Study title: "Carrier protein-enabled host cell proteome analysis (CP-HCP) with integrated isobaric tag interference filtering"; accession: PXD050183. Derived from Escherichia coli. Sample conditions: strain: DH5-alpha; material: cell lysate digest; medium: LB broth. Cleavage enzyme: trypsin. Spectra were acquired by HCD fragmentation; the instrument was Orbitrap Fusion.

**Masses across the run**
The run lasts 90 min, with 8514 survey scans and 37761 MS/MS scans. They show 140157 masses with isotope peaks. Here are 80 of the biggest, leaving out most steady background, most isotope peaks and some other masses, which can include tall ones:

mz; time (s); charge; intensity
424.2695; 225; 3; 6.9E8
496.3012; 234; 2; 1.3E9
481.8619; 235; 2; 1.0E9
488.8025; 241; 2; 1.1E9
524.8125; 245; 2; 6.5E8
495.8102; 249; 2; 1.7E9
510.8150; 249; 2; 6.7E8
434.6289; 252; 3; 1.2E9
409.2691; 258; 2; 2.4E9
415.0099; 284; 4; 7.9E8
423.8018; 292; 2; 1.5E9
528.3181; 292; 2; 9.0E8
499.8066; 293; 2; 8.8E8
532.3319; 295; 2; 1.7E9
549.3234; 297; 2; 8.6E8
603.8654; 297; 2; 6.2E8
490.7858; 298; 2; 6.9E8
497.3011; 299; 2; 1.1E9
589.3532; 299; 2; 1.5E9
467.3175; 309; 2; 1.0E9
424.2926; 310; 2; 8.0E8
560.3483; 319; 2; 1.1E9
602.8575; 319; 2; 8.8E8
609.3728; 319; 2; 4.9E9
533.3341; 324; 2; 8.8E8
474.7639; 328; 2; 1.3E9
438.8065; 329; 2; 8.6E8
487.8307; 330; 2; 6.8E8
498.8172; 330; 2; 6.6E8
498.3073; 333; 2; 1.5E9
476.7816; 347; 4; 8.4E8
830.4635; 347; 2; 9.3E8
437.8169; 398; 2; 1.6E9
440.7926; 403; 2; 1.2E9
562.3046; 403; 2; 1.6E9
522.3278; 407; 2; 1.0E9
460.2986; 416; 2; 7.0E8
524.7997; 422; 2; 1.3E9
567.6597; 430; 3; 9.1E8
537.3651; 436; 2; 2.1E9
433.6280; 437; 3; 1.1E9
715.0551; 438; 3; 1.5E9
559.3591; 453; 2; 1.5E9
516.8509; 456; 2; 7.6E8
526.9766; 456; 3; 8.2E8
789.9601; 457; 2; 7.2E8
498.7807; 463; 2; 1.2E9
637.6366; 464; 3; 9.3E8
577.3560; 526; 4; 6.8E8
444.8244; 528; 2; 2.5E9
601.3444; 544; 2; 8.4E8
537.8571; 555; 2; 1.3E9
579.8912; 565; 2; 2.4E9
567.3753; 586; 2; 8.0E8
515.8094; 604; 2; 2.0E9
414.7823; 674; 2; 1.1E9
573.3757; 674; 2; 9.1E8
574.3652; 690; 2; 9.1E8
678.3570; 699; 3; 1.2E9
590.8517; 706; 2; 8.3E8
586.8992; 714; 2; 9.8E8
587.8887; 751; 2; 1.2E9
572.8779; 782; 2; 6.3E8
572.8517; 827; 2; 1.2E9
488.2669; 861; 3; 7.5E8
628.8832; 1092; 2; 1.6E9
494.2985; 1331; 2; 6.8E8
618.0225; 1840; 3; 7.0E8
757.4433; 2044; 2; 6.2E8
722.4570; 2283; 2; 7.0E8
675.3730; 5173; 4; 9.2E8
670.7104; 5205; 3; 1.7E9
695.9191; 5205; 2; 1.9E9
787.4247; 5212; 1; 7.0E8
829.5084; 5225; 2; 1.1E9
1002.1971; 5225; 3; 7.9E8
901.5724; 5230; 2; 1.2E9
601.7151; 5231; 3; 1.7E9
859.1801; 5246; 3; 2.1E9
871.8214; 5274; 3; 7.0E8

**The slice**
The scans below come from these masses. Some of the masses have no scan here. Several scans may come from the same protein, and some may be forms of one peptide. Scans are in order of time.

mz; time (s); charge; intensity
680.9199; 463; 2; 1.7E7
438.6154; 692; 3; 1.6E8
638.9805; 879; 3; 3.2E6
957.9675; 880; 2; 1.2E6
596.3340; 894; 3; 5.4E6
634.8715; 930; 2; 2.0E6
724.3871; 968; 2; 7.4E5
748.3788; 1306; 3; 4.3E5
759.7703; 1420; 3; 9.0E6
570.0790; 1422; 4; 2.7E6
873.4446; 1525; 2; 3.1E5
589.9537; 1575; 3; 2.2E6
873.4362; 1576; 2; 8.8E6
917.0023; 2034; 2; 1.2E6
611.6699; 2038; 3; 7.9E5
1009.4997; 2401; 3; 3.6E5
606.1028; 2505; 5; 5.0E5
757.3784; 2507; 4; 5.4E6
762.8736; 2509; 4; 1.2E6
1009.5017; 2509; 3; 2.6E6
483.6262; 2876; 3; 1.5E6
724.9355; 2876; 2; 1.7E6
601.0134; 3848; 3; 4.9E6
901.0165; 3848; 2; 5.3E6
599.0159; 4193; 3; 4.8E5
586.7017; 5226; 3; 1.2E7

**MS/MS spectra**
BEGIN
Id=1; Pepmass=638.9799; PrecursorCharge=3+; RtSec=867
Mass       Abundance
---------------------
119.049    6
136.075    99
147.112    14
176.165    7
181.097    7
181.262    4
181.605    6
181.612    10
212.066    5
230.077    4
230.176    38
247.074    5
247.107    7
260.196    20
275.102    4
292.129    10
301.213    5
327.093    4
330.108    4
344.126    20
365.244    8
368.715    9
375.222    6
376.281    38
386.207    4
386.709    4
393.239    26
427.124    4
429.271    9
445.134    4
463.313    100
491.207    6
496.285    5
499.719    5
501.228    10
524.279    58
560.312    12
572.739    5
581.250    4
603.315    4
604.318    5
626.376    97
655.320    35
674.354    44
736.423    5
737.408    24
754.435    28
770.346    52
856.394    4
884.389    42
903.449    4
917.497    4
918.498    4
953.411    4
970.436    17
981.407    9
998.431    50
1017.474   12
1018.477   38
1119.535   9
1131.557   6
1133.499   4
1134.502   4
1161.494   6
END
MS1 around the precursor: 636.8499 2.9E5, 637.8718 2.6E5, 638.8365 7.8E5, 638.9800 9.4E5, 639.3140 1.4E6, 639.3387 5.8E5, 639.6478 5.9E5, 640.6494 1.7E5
Peak identities:
376.281,y1 +K(+229.16)
463.313,y2 +S
626.376,y3 +Y
754.435,y4 +Q
917.497,y5 +Y
393.239,b1 +(+229.16)-Y
524.279,b2 +M
655.320,b3 +M
770.346,b4 +D
884.389,b5 +N
998.431,b6 +N
1161.494,b7 +Y
736.423,y4-H2O
737.408,y4-NH3
368.715,y4-H2O^2
981.407,b6-NH3
365.244,a1
496.285,a2
856.394,a5
970.436,a6
1133.499,a7
230.077,internal DN
247.074,internal MD
292.129,internal YQ
136.075,immonium Y
918.498,y5 iso1
1134.502,a7 iso1
Match: (+229.16)-YMMDNNYQYSK(+229.16) [almost certain]

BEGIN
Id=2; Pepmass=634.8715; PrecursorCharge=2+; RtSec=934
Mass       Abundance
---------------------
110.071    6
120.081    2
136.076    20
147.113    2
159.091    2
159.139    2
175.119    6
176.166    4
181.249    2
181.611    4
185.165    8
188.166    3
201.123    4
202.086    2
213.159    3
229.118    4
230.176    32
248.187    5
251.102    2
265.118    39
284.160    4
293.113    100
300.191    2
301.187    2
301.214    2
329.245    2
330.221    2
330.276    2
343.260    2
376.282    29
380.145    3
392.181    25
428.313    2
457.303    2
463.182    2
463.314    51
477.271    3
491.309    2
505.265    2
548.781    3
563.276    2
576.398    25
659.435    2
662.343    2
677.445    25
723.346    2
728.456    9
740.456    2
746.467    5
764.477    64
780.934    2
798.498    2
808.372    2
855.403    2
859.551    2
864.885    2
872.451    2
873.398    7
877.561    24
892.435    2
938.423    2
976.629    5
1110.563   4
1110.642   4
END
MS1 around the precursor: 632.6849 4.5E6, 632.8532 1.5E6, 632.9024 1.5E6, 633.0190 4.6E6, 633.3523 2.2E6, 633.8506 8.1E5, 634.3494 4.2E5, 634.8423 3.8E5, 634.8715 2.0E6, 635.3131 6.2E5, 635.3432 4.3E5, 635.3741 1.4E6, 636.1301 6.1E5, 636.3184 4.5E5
Peak identities:
376.282,y1 +K(+229.16)
463.314,y2 +S
576.398,y3 +L
677.445,y4 +T
764.477,y5 +S
877.561,y6 +I
976.629,y7 +V
293.113,b2 +YE
392.181,b3 +V
505.265,b4 +I
659.435,y4-H2O
330.221,y4-H2O^2
746.467,y5-H2O
859.551,y6-H2O
265.118,a2
477.271,a4
185.165,internal VI-CO
201.123,internal IS
213.159,internal VI
229.118,internal EV
300.191,internal VIS
136.076,immonium Y
Match: YEVISTLSK(+229.16) [almost certain]

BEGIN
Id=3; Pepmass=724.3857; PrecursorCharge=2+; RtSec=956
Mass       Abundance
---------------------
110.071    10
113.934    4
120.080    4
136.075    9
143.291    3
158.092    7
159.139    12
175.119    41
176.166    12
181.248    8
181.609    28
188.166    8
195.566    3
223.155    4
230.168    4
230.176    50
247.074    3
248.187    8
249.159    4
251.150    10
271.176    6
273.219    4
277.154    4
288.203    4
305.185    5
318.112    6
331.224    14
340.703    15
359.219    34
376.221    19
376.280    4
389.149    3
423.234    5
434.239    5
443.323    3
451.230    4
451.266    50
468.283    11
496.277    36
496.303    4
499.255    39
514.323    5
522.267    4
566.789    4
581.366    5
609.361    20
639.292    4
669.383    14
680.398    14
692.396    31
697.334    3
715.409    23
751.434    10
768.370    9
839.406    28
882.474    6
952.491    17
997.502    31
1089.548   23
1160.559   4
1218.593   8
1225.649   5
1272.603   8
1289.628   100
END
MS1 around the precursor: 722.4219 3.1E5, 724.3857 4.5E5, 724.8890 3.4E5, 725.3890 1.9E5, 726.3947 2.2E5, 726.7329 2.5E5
Peak identities:
175.119,y1 +R
288.203,y2 +L
451.266,y3 +Y
697.334,y5 +MD
768.370,y6 +A
839.406,y7 +A
952.491,y8 +L
1089.548,y9 +H
359.219,b1 +(+229.16)-E
496.277,b2 +H
609.361,b3 +L
680.398,b4 +A
751.434,b5 +A
376.221,b5^2
882.474,b6 +M
997.502,b7 +D
499.255,b7^2
1160.559,b8 +Y
158.092,y1-NH3
271.176,y2-NH3
434.239,y3-NH3
331.224,a1
468.283,a2
581.366,a3
223.155,internal HL-CO
247.074,internal MD
249.159,internal YL-CO
251.150,internal HL
277.154,internal YL
318.112,internal AMD
389.149,internal AAMD
110.071,immonium H
136.075,immonium Y
Match: (+229.16)-EHLAAMDYLR [almost certain]

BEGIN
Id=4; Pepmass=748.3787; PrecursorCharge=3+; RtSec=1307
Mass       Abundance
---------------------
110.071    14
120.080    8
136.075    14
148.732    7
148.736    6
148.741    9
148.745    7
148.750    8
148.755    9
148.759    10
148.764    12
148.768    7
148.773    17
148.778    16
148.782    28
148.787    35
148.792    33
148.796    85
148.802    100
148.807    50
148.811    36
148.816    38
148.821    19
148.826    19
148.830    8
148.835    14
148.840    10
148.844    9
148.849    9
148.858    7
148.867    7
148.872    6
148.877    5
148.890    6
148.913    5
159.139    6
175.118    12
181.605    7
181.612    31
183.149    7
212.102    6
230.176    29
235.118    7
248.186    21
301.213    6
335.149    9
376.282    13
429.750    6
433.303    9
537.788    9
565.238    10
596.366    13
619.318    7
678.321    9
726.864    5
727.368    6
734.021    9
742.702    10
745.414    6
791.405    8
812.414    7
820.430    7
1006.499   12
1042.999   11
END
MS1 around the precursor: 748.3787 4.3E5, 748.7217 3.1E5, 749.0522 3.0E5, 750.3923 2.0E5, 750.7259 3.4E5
Peak identities:
175.118,y1 +R
335.149,y2 +C(+57.02)
565.238,y4 +TE
678.321,y5 +L
791.405,y6 +L
1006.499,y8 +SQ
537.788,b7^2
619.318,b8^2 +Y
726.864,b10^2 +SQ
742.702,p-NH3^3
136.075,immonium Y
727.368,b10^2 iso1
Match: (+229.16)-LREEETSYSQLLTEC(+57.02)R [highly likely]

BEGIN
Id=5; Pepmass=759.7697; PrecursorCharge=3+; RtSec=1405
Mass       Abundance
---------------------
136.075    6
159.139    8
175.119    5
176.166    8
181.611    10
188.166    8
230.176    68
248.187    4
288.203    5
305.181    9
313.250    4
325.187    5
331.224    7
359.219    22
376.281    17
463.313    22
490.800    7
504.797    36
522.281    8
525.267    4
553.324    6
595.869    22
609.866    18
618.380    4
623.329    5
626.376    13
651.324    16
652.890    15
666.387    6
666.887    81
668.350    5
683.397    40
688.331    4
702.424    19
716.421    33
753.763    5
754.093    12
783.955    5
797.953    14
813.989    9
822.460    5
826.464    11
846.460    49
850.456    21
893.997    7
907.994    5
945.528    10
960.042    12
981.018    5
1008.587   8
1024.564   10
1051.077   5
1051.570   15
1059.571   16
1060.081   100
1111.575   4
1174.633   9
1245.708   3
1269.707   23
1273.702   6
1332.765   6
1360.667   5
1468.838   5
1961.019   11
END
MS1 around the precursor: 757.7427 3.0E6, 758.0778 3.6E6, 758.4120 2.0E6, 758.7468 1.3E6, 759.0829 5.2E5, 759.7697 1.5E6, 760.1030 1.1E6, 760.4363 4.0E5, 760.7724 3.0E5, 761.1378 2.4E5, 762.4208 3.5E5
Peak identities:
376.281,y1 +K(+229.16)
463.313,y2 +S
626.376,y3 +Y
683.397,y4 +G
846.460,y5 +Y
945.528,y6 +V
1059.571,y7 +N
1269.707,y9 +PL
813.989,y10^2 +K(+229.16)
960.042,y12^2 +YE
359.219,b1 +(+229.16)-E
522.281,b2 +Y
651.324,b3 +E
1008.587,b4 +K(+229.16)
504.797,b4^2
553.324,b5^2 +P
609.866,b6^2 +L
1332.765,b7 +N
666.887,b7^2
716.421,b8^2 +V
797.953,b9^2 +Y
826.464,b10^2 +G
907.994,b11^2 +Y
305.181,y3-NH3^2
331.224,a1
623.329,a3
753.763,p-H2O^3
754.093,p-NH3^3
325.187,internal PLN
136.075,immonium Y
Match: (+229.16)-EYEK(+229.16)PLNVYGYSK(+229.16) [almost certain]

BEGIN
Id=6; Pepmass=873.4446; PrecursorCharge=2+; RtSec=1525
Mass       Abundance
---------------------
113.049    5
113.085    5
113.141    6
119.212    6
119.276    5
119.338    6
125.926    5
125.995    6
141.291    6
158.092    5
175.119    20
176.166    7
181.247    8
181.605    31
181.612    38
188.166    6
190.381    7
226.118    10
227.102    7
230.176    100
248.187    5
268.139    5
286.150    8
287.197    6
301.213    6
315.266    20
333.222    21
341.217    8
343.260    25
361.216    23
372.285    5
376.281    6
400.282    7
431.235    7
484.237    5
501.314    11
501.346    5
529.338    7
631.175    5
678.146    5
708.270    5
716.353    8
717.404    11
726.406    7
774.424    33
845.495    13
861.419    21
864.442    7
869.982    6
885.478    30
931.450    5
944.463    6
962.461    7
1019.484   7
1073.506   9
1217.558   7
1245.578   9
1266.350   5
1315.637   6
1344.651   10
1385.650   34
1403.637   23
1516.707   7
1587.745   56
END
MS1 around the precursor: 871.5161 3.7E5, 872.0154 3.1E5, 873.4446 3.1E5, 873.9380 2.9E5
Peak identities:
175.119,y1 +R
431.235,y3 +QQ
931.450,y7
1385.650,y11
361.216,b1 +(+229.16)-M
716.353,b4 +PEE
944.463,b6 +VE
1073.506,b7 +E
1315.637,b9 +LE
158.092,y1-NH3
286.150,y2-NH3
333.222,a1
864.442,p-H2O^2
Match: (+229.16)-MPEEVEELEQQR [almost certain]

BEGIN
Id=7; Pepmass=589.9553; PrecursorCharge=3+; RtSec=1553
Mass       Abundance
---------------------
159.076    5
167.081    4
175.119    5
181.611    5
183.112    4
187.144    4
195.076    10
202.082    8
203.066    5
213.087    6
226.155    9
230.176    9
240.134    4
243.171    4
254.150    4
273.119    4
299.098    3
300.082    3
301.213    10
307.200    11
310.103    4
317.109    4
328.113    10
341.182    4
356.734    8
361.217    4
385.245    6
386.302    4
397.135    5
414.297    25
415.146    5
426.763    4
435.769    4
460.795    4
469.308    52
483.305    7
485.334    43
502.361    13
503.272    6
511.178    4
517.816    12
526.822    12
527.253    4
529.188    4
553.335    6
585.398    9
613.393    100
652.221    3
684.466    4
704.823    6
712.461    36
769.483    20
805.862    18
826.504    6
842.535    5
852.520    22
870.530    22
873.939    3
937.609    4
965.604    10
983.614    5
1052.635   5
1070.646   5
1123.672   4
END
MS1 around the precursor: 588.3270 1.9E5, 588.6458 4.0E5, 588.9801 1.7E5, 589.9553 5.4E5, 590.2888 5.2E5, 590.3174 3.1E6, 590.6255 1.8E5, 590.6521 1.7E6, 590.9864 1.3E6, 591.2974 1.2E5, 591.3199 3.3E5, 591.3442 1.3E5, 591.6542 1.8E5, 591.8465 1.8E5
Peak identities: nothing assigned
Match: not identified

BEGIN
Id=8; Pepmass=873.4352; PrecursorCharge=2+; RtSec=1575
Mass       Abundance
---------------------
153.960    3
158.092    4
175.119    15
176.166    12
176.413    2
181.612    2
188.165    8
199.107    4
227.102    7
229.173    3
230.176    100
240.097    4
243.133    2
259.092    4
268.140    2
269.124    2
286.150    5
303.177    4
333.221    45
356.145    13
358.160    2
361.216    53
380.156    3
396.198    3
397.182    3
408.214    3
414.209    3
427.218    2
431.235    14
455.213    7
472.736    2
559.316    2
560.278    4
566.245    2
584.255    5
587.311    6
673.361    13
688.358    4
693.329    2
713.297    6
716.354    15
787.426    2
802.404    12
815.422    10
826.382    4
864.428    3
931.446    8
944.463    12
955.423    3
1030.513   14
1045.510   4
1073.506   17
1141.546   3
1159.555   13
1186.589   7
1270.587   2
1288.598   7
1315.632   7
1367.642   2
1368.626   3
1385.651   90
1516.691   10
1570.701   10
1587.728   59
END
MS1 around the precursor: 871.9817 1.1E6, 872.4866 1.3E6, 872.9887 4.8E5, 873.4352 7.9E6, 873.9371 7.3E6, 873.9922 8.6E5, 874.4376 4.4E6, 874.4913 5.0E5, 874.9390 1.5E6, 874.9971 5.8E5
Same precursor as scan 6. Shared peaks include scan 6's b4, b6, b7, b9, y1, y3, y7 and y11.
Peak identities:
175.119,y1 +R
303.177,y2 +Q
431.235,y3 +Q
560.278,y4 +E
673.361,y5 +L
802.404,y6 +E
931.446,y7 +E
1030.513,y8 +V
1159.555,y9 +E
1288.598,y10 +E
1385.651,y11 +P
693.329,y11^2
716.354,b4
815.422,b5 +V
944.463,b6 +E
1073.506,b7 +E
1186.589,b8 +L
1315.632,b9 +E
158.092,y1-NH3
286.150,y2-NH3
414.209,y3-NH3
1141.546,y9-H2O
1270.587,y10-H2O
1367.642,y11-H2O
1368.626,y11-NH3
1045.510,a7
864.428,p-H2O^2
199.107,internal PE-CO
227.102,internal PE
243.133,internal EL
259.092,internal EE
356.145,internal PEE
358.160,internal EEV
455.213,internal PEEV
584.255,internal PEEVE
713.297,internal PEEVEE
Match: (+229.16)-MPEEVEELEQQR [almost certain]

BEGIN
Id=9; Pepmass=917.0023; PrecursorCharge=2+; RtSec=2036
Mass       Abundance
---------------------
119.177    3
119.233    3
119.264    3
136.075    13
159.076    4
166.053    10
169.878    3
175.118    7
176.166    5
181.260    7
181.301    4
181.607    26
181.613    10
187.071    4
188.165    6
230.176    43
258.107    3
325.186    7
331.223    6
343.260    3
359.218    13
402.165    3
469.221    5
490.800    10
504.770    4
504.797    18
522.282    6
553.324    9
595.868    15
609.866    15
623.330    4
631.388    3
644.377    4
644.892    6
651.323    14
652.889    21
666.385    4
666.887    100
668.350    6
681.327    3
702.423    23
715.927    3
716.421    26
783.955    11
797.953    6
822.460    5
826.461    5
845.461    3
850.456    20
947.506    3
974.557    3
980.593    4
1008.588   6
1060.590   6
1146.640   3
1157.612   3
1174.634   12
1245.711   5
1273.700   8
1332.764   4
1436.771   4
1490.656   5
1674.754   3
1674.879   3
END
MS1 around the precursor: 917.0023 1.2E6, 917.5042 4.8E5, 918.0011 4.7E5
Relative to scan 5, the neutral mass is about 444.30 Da lighter. The peaks in common include scan 5's b4, b5^2, b6^2, b7, b7^2, b8^2, b9^2 and b10^2. Shifted by that mass: that scan's y5 to 402.165 (y3 here).
Peak identities:
402.165,y3 +YGY
359.218,b1 +(+229.16)-E
522.282,b2 +Y
651.323,b3 +E
1008.588,b4 +K(+229.16)
553.324,b5^2 +P
609.866,b6^2 +L
1332.764,b7 +N
666.887,b7^2
716.421,b8^2 +V
797.953,b9^2 +Y
826.461,b10^2 +G
331.223,a1
623.330,a3
980.593,a4
136.075,immonium Y
Match: (+229.16)-EYEK(+229.16)PLNVYGY [almost certain]

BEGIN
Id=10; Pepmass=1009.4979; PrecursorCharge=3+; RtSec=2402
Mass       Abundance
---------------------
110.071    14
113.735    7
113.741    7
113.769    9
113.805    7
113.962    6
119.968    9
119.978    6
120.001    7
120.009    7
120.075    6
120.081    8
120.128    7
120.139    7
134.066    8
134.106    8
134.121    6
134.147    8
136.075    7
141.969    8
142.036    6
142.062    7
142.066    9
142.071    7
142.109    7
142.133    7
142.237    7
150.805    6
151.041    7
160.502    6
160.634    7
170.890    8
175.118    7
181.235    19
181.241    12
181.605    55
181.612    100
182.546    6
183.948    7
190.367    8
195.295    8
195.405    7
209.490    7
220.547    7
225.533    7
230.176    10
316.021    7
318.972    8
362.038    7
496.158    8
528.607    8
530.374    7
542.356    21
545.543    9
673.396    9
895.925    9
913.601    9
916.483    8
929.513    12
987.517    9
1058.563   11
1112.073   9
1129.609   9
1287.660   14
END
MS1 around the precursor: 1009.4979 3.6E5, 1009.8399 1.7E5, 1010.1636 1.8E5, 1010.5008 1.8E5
Peak identities:
175.118,y1 +R
916.483,y9
987.517,y10 +A
1058.563,y11 +A
1287.660,y14 +SAA
542.356,b3 +(+229.16)-LAQ
673.396,b4 +M
929.513,b6 +QQ
1129.609,b8 +LS
110.071,immonium H
Match: (+229.16)-LAQMQQLSHQDDDSAAAAALAAQTGER [highly likely]

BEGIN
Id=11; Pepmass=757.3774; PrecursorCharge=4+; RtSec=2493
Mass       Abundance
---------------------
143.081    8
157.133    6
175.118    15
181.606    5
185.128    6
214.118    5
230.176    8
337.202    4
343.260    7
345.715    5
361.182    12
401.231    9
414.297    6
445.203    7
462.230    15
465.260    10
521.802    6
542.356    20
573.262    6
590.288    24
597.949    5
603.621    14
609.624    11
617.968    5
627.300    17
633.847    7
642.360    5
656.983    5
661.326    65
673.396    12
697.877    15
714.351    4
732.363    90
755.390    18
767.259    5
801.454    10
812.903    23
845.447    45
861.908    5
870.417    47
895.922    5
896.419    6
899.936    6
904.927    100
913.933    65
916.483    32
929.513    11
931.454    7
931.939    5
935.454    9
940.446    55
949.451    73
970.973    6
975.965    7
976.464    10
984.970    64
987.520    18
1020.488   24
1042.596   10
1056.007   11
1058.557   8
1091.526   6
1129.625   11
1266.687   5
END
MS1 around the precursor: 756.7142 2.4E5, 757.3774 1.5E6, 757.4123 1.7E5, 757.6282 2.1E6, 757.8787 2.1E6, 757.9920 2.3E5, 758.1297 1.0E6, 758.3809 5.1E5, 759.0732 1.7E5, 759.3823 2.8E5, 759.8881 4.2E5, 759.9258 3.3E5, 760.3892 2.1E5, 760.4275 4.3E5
The same neutral mass as scan 10, at another charge, but 2 min later. The peaks in common include that scan's b3, b4, b6, b8, y1, y9, y10 and y11.
Peak identities:
175.118,y1 +R
361.182,y3 +GE
462.230,y4 +T
590.288,y5 +Q
661.326,y6 +A
732.363,y7 +A
845.447,y8 +L
916.483,y9 +A
987.520,y10 +A
1058.557,y11 +A
343.260,b1 +(+229.16)-L
414.297,b2 +A
542.356,b3 +Q
673.396,b4 +M
801.454,b5 +Q
929.513,b6 +Q
1042.596,b7 +L
1129.625,b8 +S
1266.687,b9 +H
633.847,b9^2
697.877,b10^2 +Q
755.390,b11^2 +D
812.903,b12^2 +D
870.417,b13^2 +D
913.933,b14^2 +S
949.451,b15^2 +A
984.970,b16^2 +A
1020.488,b17^2 +A
1056.007,b18^2 +A
1091.526,b19^2 +A
445.203,y4-NH3
573.262,y5-NH3
714.351,y7-H2O
861.908,b13-NH3^2
904.927,b14-H2O^2
940.446,b15-H2O^2
975.965,b16-H2O^2
976.464,b16-NH3^2
143.081,internal AA
157.133,internal AL-CO
185.128,internal AL
214.118,internal AAA
Match: (+229.16)-LAQMQQLSHQDDDSAAAAALAAQTGER [almost certain]

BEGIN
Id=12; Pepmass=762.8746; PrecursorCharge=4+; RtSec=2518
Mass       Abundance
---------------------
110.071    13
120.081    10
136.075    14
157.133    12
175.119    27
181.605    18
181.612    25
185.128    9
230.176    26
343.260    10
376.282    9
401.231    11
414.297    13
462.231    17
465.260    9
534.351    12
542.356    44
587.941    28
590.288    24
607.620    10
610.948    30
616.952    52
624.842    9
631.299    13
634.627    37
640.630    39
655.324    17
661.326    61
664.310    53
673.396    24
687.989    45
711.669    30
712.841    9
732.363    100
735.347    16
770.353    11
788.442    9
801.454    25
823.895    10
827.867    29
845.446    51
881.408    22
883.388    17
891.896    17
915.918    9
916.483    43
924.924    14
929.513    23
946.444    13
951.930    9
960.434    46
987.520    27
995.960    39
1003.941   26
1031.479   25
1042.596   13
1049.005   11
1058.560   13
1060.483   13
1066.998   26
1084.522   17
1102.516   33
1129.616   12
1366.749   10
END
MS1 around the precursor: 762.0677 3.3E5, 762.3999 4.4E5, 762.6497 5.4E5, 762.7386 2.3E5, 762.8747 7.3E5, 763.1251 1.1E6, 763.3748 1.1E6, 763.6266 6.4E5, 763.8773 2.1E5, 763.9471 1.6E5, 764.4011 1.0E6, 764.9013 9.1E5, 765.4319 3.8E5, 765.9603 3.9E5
Relative to scan 11, the neutral mass is about 21.99 Da heavier. The peaks in common include scan 11's y4, y5, y6, y7, y8, y9, y10 and y11. Moved by the same mass, divided by the ion's charge: scan 11's b12^2 to 823.895, b13^2 to 881.408, b14^2 to 924.924, b15^2 to 960.434, b16^2 to 995.960.
Peak identities:
175.119,y1 +R
462.231,y4 +TGE
590.288,y5 +Q
661.326,y6 +A
732.363,y7 +A
845.446,y8 +L
916.483,y9 +A
987.520,y10 +A
1058.560,y11 +A
770.353,y16^2
827.867,y17^2 +D
891.896,y18^2 +Q
640.630,y19^3 +H
1003.941,y20^2 +S
1060.483,y21^2 +L
343.260,b1 +(+229.16)-L
414.297,b2 +A
542.356,b3 +Q
673.396,b4 +M
801.454,b5 +Q
929.513,b6 +Q
1042.596,b7 +L
1129.616,b8 +S
823.895,b12^2
881.408,b13^2 +D
924.924,b14^2 +S
960.434,b15^2 +A
995.960,b16^2 +A
1031.479,b17^2 +A
1066.998,b18^2 +A
1102.516,b19^2 +A
883.388,y18-NH3^2
624.842,b9-H2O^2
915.918,b14-H2O^2
951.930,b15-NH3^2
157.133,internal AL-CO
185.128,internal AL
110.071,immonium H
Match: (+229.16)-LAQMQQLSHQDDDSAAAAALAAQTGER + a sodium ion in place of a proton (+21.982 Da) (site open) [highly likely]

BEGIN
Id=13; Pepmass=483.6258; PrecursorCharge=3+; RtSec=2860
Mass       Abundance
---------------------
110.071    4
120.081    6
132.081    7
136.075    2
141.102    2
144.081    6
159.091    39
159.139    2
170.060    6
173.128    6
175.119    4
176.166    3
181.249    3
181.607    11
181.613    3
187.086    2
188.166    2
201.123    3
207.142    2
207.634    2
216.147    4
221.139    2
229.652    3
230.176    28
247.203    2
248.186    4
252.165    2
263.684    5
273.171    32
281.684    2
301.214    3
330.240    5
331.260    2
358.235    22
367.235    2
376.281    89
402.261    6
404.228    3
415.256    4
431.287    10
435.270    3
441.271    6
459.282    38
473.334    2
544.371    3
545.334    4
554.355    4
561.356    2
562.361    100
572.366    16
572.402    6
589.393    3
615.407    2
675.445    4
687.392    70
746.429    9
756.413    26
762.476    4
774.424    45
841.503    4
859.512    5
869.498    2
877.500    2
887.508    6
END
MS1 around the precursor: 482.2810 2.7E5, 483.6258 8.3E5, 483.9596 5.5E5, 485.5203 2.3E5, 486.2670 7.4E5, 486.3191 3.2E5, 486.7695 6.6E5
Peak identities:
376.281,y1 +K(+229.16)
562.361,y2 +W
281.684,y2^2
675.445,y3 +L
762.476,y4 +S
877.500,y5 +D
358.235,b1 +(+229.16)-Q
459.282,b2 +T
572.366,b3 +L
687.392,b4 +D
774.424,b5 +S
887.508,b6 +L
545.334,y2-NH3
273.171,y2-NH3^2
441.271,b2-H2O
554.355,b3-H2O
756.413,b5-H2O
869.498,b6-H2O
330.240,a1
431.287,a2
544.371,a3
746.429,a5
859.512,a6
159.091,immonium W
Match: (+229.16)-QTLDSLWK(+229.16) [almost certain]

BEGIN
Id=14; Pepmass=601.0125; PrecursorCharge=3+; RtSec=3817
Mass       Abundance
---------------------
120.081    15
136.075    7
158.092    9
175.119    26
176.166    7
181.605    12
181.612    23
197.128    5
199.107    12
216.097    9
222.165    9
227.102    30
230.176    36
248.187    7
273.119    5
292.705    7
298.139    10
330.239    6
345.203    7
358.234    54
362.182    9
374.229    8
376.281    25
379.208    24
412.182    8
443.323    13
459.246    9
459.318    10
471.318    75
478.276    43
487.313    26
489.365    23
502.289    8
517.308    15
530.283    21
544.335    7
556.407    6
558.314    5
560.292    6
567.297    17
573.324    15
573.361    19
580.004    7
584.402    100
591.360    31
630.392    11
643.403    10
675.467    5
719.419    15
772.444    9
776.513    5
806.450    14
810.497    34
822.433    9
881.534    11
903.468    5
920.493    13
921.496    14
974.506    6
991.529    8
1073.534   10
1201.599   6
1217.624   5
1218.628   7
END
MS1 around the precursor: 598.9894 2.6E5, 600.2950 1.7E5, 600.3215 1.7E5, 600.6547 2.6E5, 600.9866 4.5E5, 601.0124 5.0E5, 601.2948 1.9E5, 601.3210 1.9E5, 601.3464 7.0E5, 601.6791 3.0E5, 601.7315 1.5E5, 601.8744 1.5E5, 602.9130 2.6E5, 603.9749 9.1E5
Peak identities:
175.119,y1 +R
379.208,y3 +GF
478.276,y4 +V
591.360,y5 +I
719.419,y6 +Q
806.450,y7 +S
920.493,y8 +N
991.529,y9 +A
1217.624,y11 +PE
810.497,b5
881.534,b6 +A
158.092,y1-NH3
362.182,y3-NH3
903.468,y8-NH3
974.506,y9-NH3
199.107,internal PE-CO
216.097,internal SQ
227.102,internal PE
273.119,internal ANS
298.139,internal PEA
412.182,internal PEAN
120.081,immonium F
921.496,y8 iso1
1218.628,y11 iso1
Match: (+229.16)-QILPEANSQIVGFR [almost certain]

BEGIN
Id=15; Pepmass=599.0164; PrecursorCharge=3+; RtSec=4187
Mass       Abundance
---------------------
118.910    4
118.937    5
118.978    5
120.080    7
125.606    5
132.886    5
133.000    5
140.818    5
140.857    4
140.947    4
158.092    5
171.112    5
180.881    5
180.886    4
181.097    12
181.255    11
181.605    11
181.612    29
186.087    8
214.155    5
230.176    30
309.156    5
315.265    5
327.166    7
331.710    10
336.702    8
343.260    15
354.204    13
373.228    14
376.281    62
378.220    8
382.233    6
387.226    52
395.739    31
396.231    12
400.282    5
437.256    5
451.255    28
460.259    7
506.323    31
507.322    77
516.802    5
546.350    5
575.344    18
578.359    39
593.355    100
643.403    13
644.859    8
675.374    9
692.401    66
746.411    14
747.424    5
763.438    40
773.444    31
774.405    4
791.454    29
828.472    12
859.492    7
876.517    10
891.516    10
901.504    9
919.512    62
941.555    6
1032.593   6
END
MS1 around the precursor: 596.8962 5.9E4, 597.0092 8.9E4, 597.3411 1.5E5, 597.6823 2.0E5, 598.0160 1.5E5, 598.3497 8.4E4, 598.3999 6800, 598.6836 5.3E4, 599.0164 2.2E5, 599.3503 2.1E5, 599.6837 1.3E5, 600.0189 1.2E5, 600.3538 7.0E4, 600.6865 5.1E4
Peak identities:
376.281,y1 +K(+229.16)
507.322,y2 +M
578.359,y3 +A
692.401,y4 +N
763.438,y5 +A
876.517,y6 +L
343.260,b1 +(+229.16)-I
506.323,b2 +Y
593.355,b3 +S
791.454,b5 +PT
919.512,b6 +Q
1032.593,b7 +L
675.374,y4-NH3
746.411,y5-NH3
859.492,y6-NH3
575.344,b3-H2O
773.444,b5-H2O
901.504,b6-H2O
315.265,a1
891.516,a6
186.087,internal AN
Match: (+229.16)-IYSPTQLANAMK(+229.16) [almost certain]

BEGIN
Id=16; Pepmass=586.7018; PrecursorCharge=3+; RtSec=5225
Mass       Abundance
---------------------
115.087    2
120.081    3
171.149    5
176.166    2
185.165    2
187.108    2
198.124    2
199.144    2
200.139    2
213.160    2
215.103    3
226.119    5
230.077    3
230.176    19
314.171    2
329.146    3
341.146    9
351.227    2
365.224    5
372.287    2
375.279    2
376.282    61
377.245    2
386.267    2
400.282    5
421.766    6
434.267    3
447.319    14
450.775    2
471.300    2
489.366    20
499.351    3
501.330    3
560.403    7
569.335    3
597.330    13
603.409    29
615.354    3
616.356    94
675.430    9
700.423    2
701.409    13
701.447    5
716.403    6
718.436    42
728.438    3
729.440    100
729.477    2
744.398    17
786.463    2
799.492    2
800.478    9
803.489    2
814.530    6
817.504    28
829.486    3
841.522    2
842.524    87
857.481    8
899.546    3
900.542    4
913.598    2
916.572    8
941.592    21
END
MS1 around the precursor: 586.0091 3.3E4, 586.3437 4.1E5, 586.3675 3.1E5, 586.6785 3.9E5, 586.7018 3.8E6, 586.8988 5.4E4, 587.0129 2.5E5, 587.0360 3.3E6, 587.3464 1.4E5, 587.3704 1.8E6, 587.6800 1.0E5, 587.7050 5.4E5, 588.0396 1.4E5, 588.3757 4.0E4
Peak identities:
376.282,y1 +K(+229.16)
489.366,y2 +L
603.409,y3 +N
718.436,y4 +D
817.504,y5 +V
916.572,y6 +V
400.282,b2 +(+229.16)-GI
501.330,b3 +T
616.356,b4 +D
729.440,b5 +I
842.524,b6 +L
941.592,b7 +V
700.423,y4-H2O
701.409,y4-NH3
799.492,y5-H2O
800.478,y5-NH3
899.546,y6-NH3
372.287,a2
701.447,a5
814.530,a6
913.598,a7
171.149,internal VV-CO
185.165,internal LV-CO
187.108,internal VD-CO
199.144,internal VV
213.160,internal LV
215.103,internal VD
230.077,internal DN
314.171,internal VVD
329.146,internal VDN
900.542,y6-NH3 iso1
Match: (+229.16)-GITDILVVDNLK(+229.16) [almost certain]

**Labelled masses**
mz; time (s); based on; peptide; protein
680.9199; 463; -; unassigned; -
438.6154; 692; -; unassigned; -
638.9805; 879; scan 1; (+229.16)-YMMDNNYQYSK(+229.16); hldD
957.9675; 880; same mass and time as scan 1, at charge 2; (+229.16)-YMMDNNYQYSK(+229.16); hldD
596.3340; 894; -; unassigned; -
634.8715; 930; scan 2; YEVISTLSK(+229.16); secA
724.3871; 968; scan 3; (+229.16)-EHLAAMDYLR; secA
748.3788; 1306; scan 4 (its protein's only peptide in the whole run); (+229.16)-LREEETSYSQLLTEC(+57.02)R; gadX (rests on one peptide)
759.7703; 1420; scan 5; (+229.16)-EYEK(+229.16)PLNVYGYSK(+229.16); hldD
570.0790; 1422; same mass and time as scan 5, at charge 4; (+229.16)-EYEK(+229.16)PLNVYGYSK(+229.16); hldD
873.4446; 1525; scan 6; (+229.16)-MPEEVEELEQQR; secA
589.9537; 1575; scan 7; unassigned; -
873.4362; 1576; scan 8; (+229.16)-MPEEVEELEQQR; secA
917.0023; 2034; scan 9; (+229.16)-EYEK(+229.16)PLNVYGY; hldD
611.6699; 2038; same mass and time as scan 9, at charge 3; (+229.16)-EYEK(+229.16)PLNVYGY; hldD
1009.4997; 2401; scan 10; (+229.16)-LAQMQQLSHQDDDSAAAAALAAQTGER; secA
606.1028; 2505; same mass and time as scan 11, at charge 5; (+229.16)-LAQMQQLSHQDDDSAAAAALAAQTGER; secA
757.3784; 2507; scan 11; (+229.16)-LAQMQQLSHQDDDSAAAAALAAQTGER; secA
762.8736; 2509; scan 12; (+229.16)-LAQMQQLSHQDDDSAAAAALAAQTGER with a sodium ion in place of a proton (+21.982 Da) (unlocalised); secA
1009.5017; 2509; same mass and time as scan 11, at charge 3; (+229.16)-LAQMQQLSHQDDDSAAAAALAAQTGER; secA
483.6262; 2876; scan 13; (+229.16)-QTLDSLWK(+229.16); secA
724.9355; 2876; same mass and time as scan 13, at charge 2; (+229.16)-QTLDSLWK(+229.16); secA
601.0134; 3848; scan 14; (+229.16)-QILPEANSQIVGFR; hldD
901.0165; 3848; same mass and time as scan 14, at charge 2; (+229.16)-QILPEANSQIVGFR; hldD
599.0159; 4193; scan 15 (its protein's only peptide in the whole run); (+229.16)-IYSPTQLANAMK(+229.16); hipB (rests on one peptide)
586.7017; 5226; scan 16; (+229.16)-GITDILVVDNLK(+229.16); hldD

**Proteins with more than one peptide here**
- Scans 1, 5, 9, 14 and 16: 5 peptides of ADP-L-glycero-D-manno-heptose-6-epimerase (hldD, P67911). These scans cover residues 23-34, 88-98, 132-144 and 153-166 of its 310 residues.
- Scans 2, 3, 6, 8, 10, 11, 12 and 13: 5 peptides of Protein translocase subunit SecA (secA, P10408). These scans cover residues 769-786, 820-828, 833-844 and 851-877 of its 901 residues.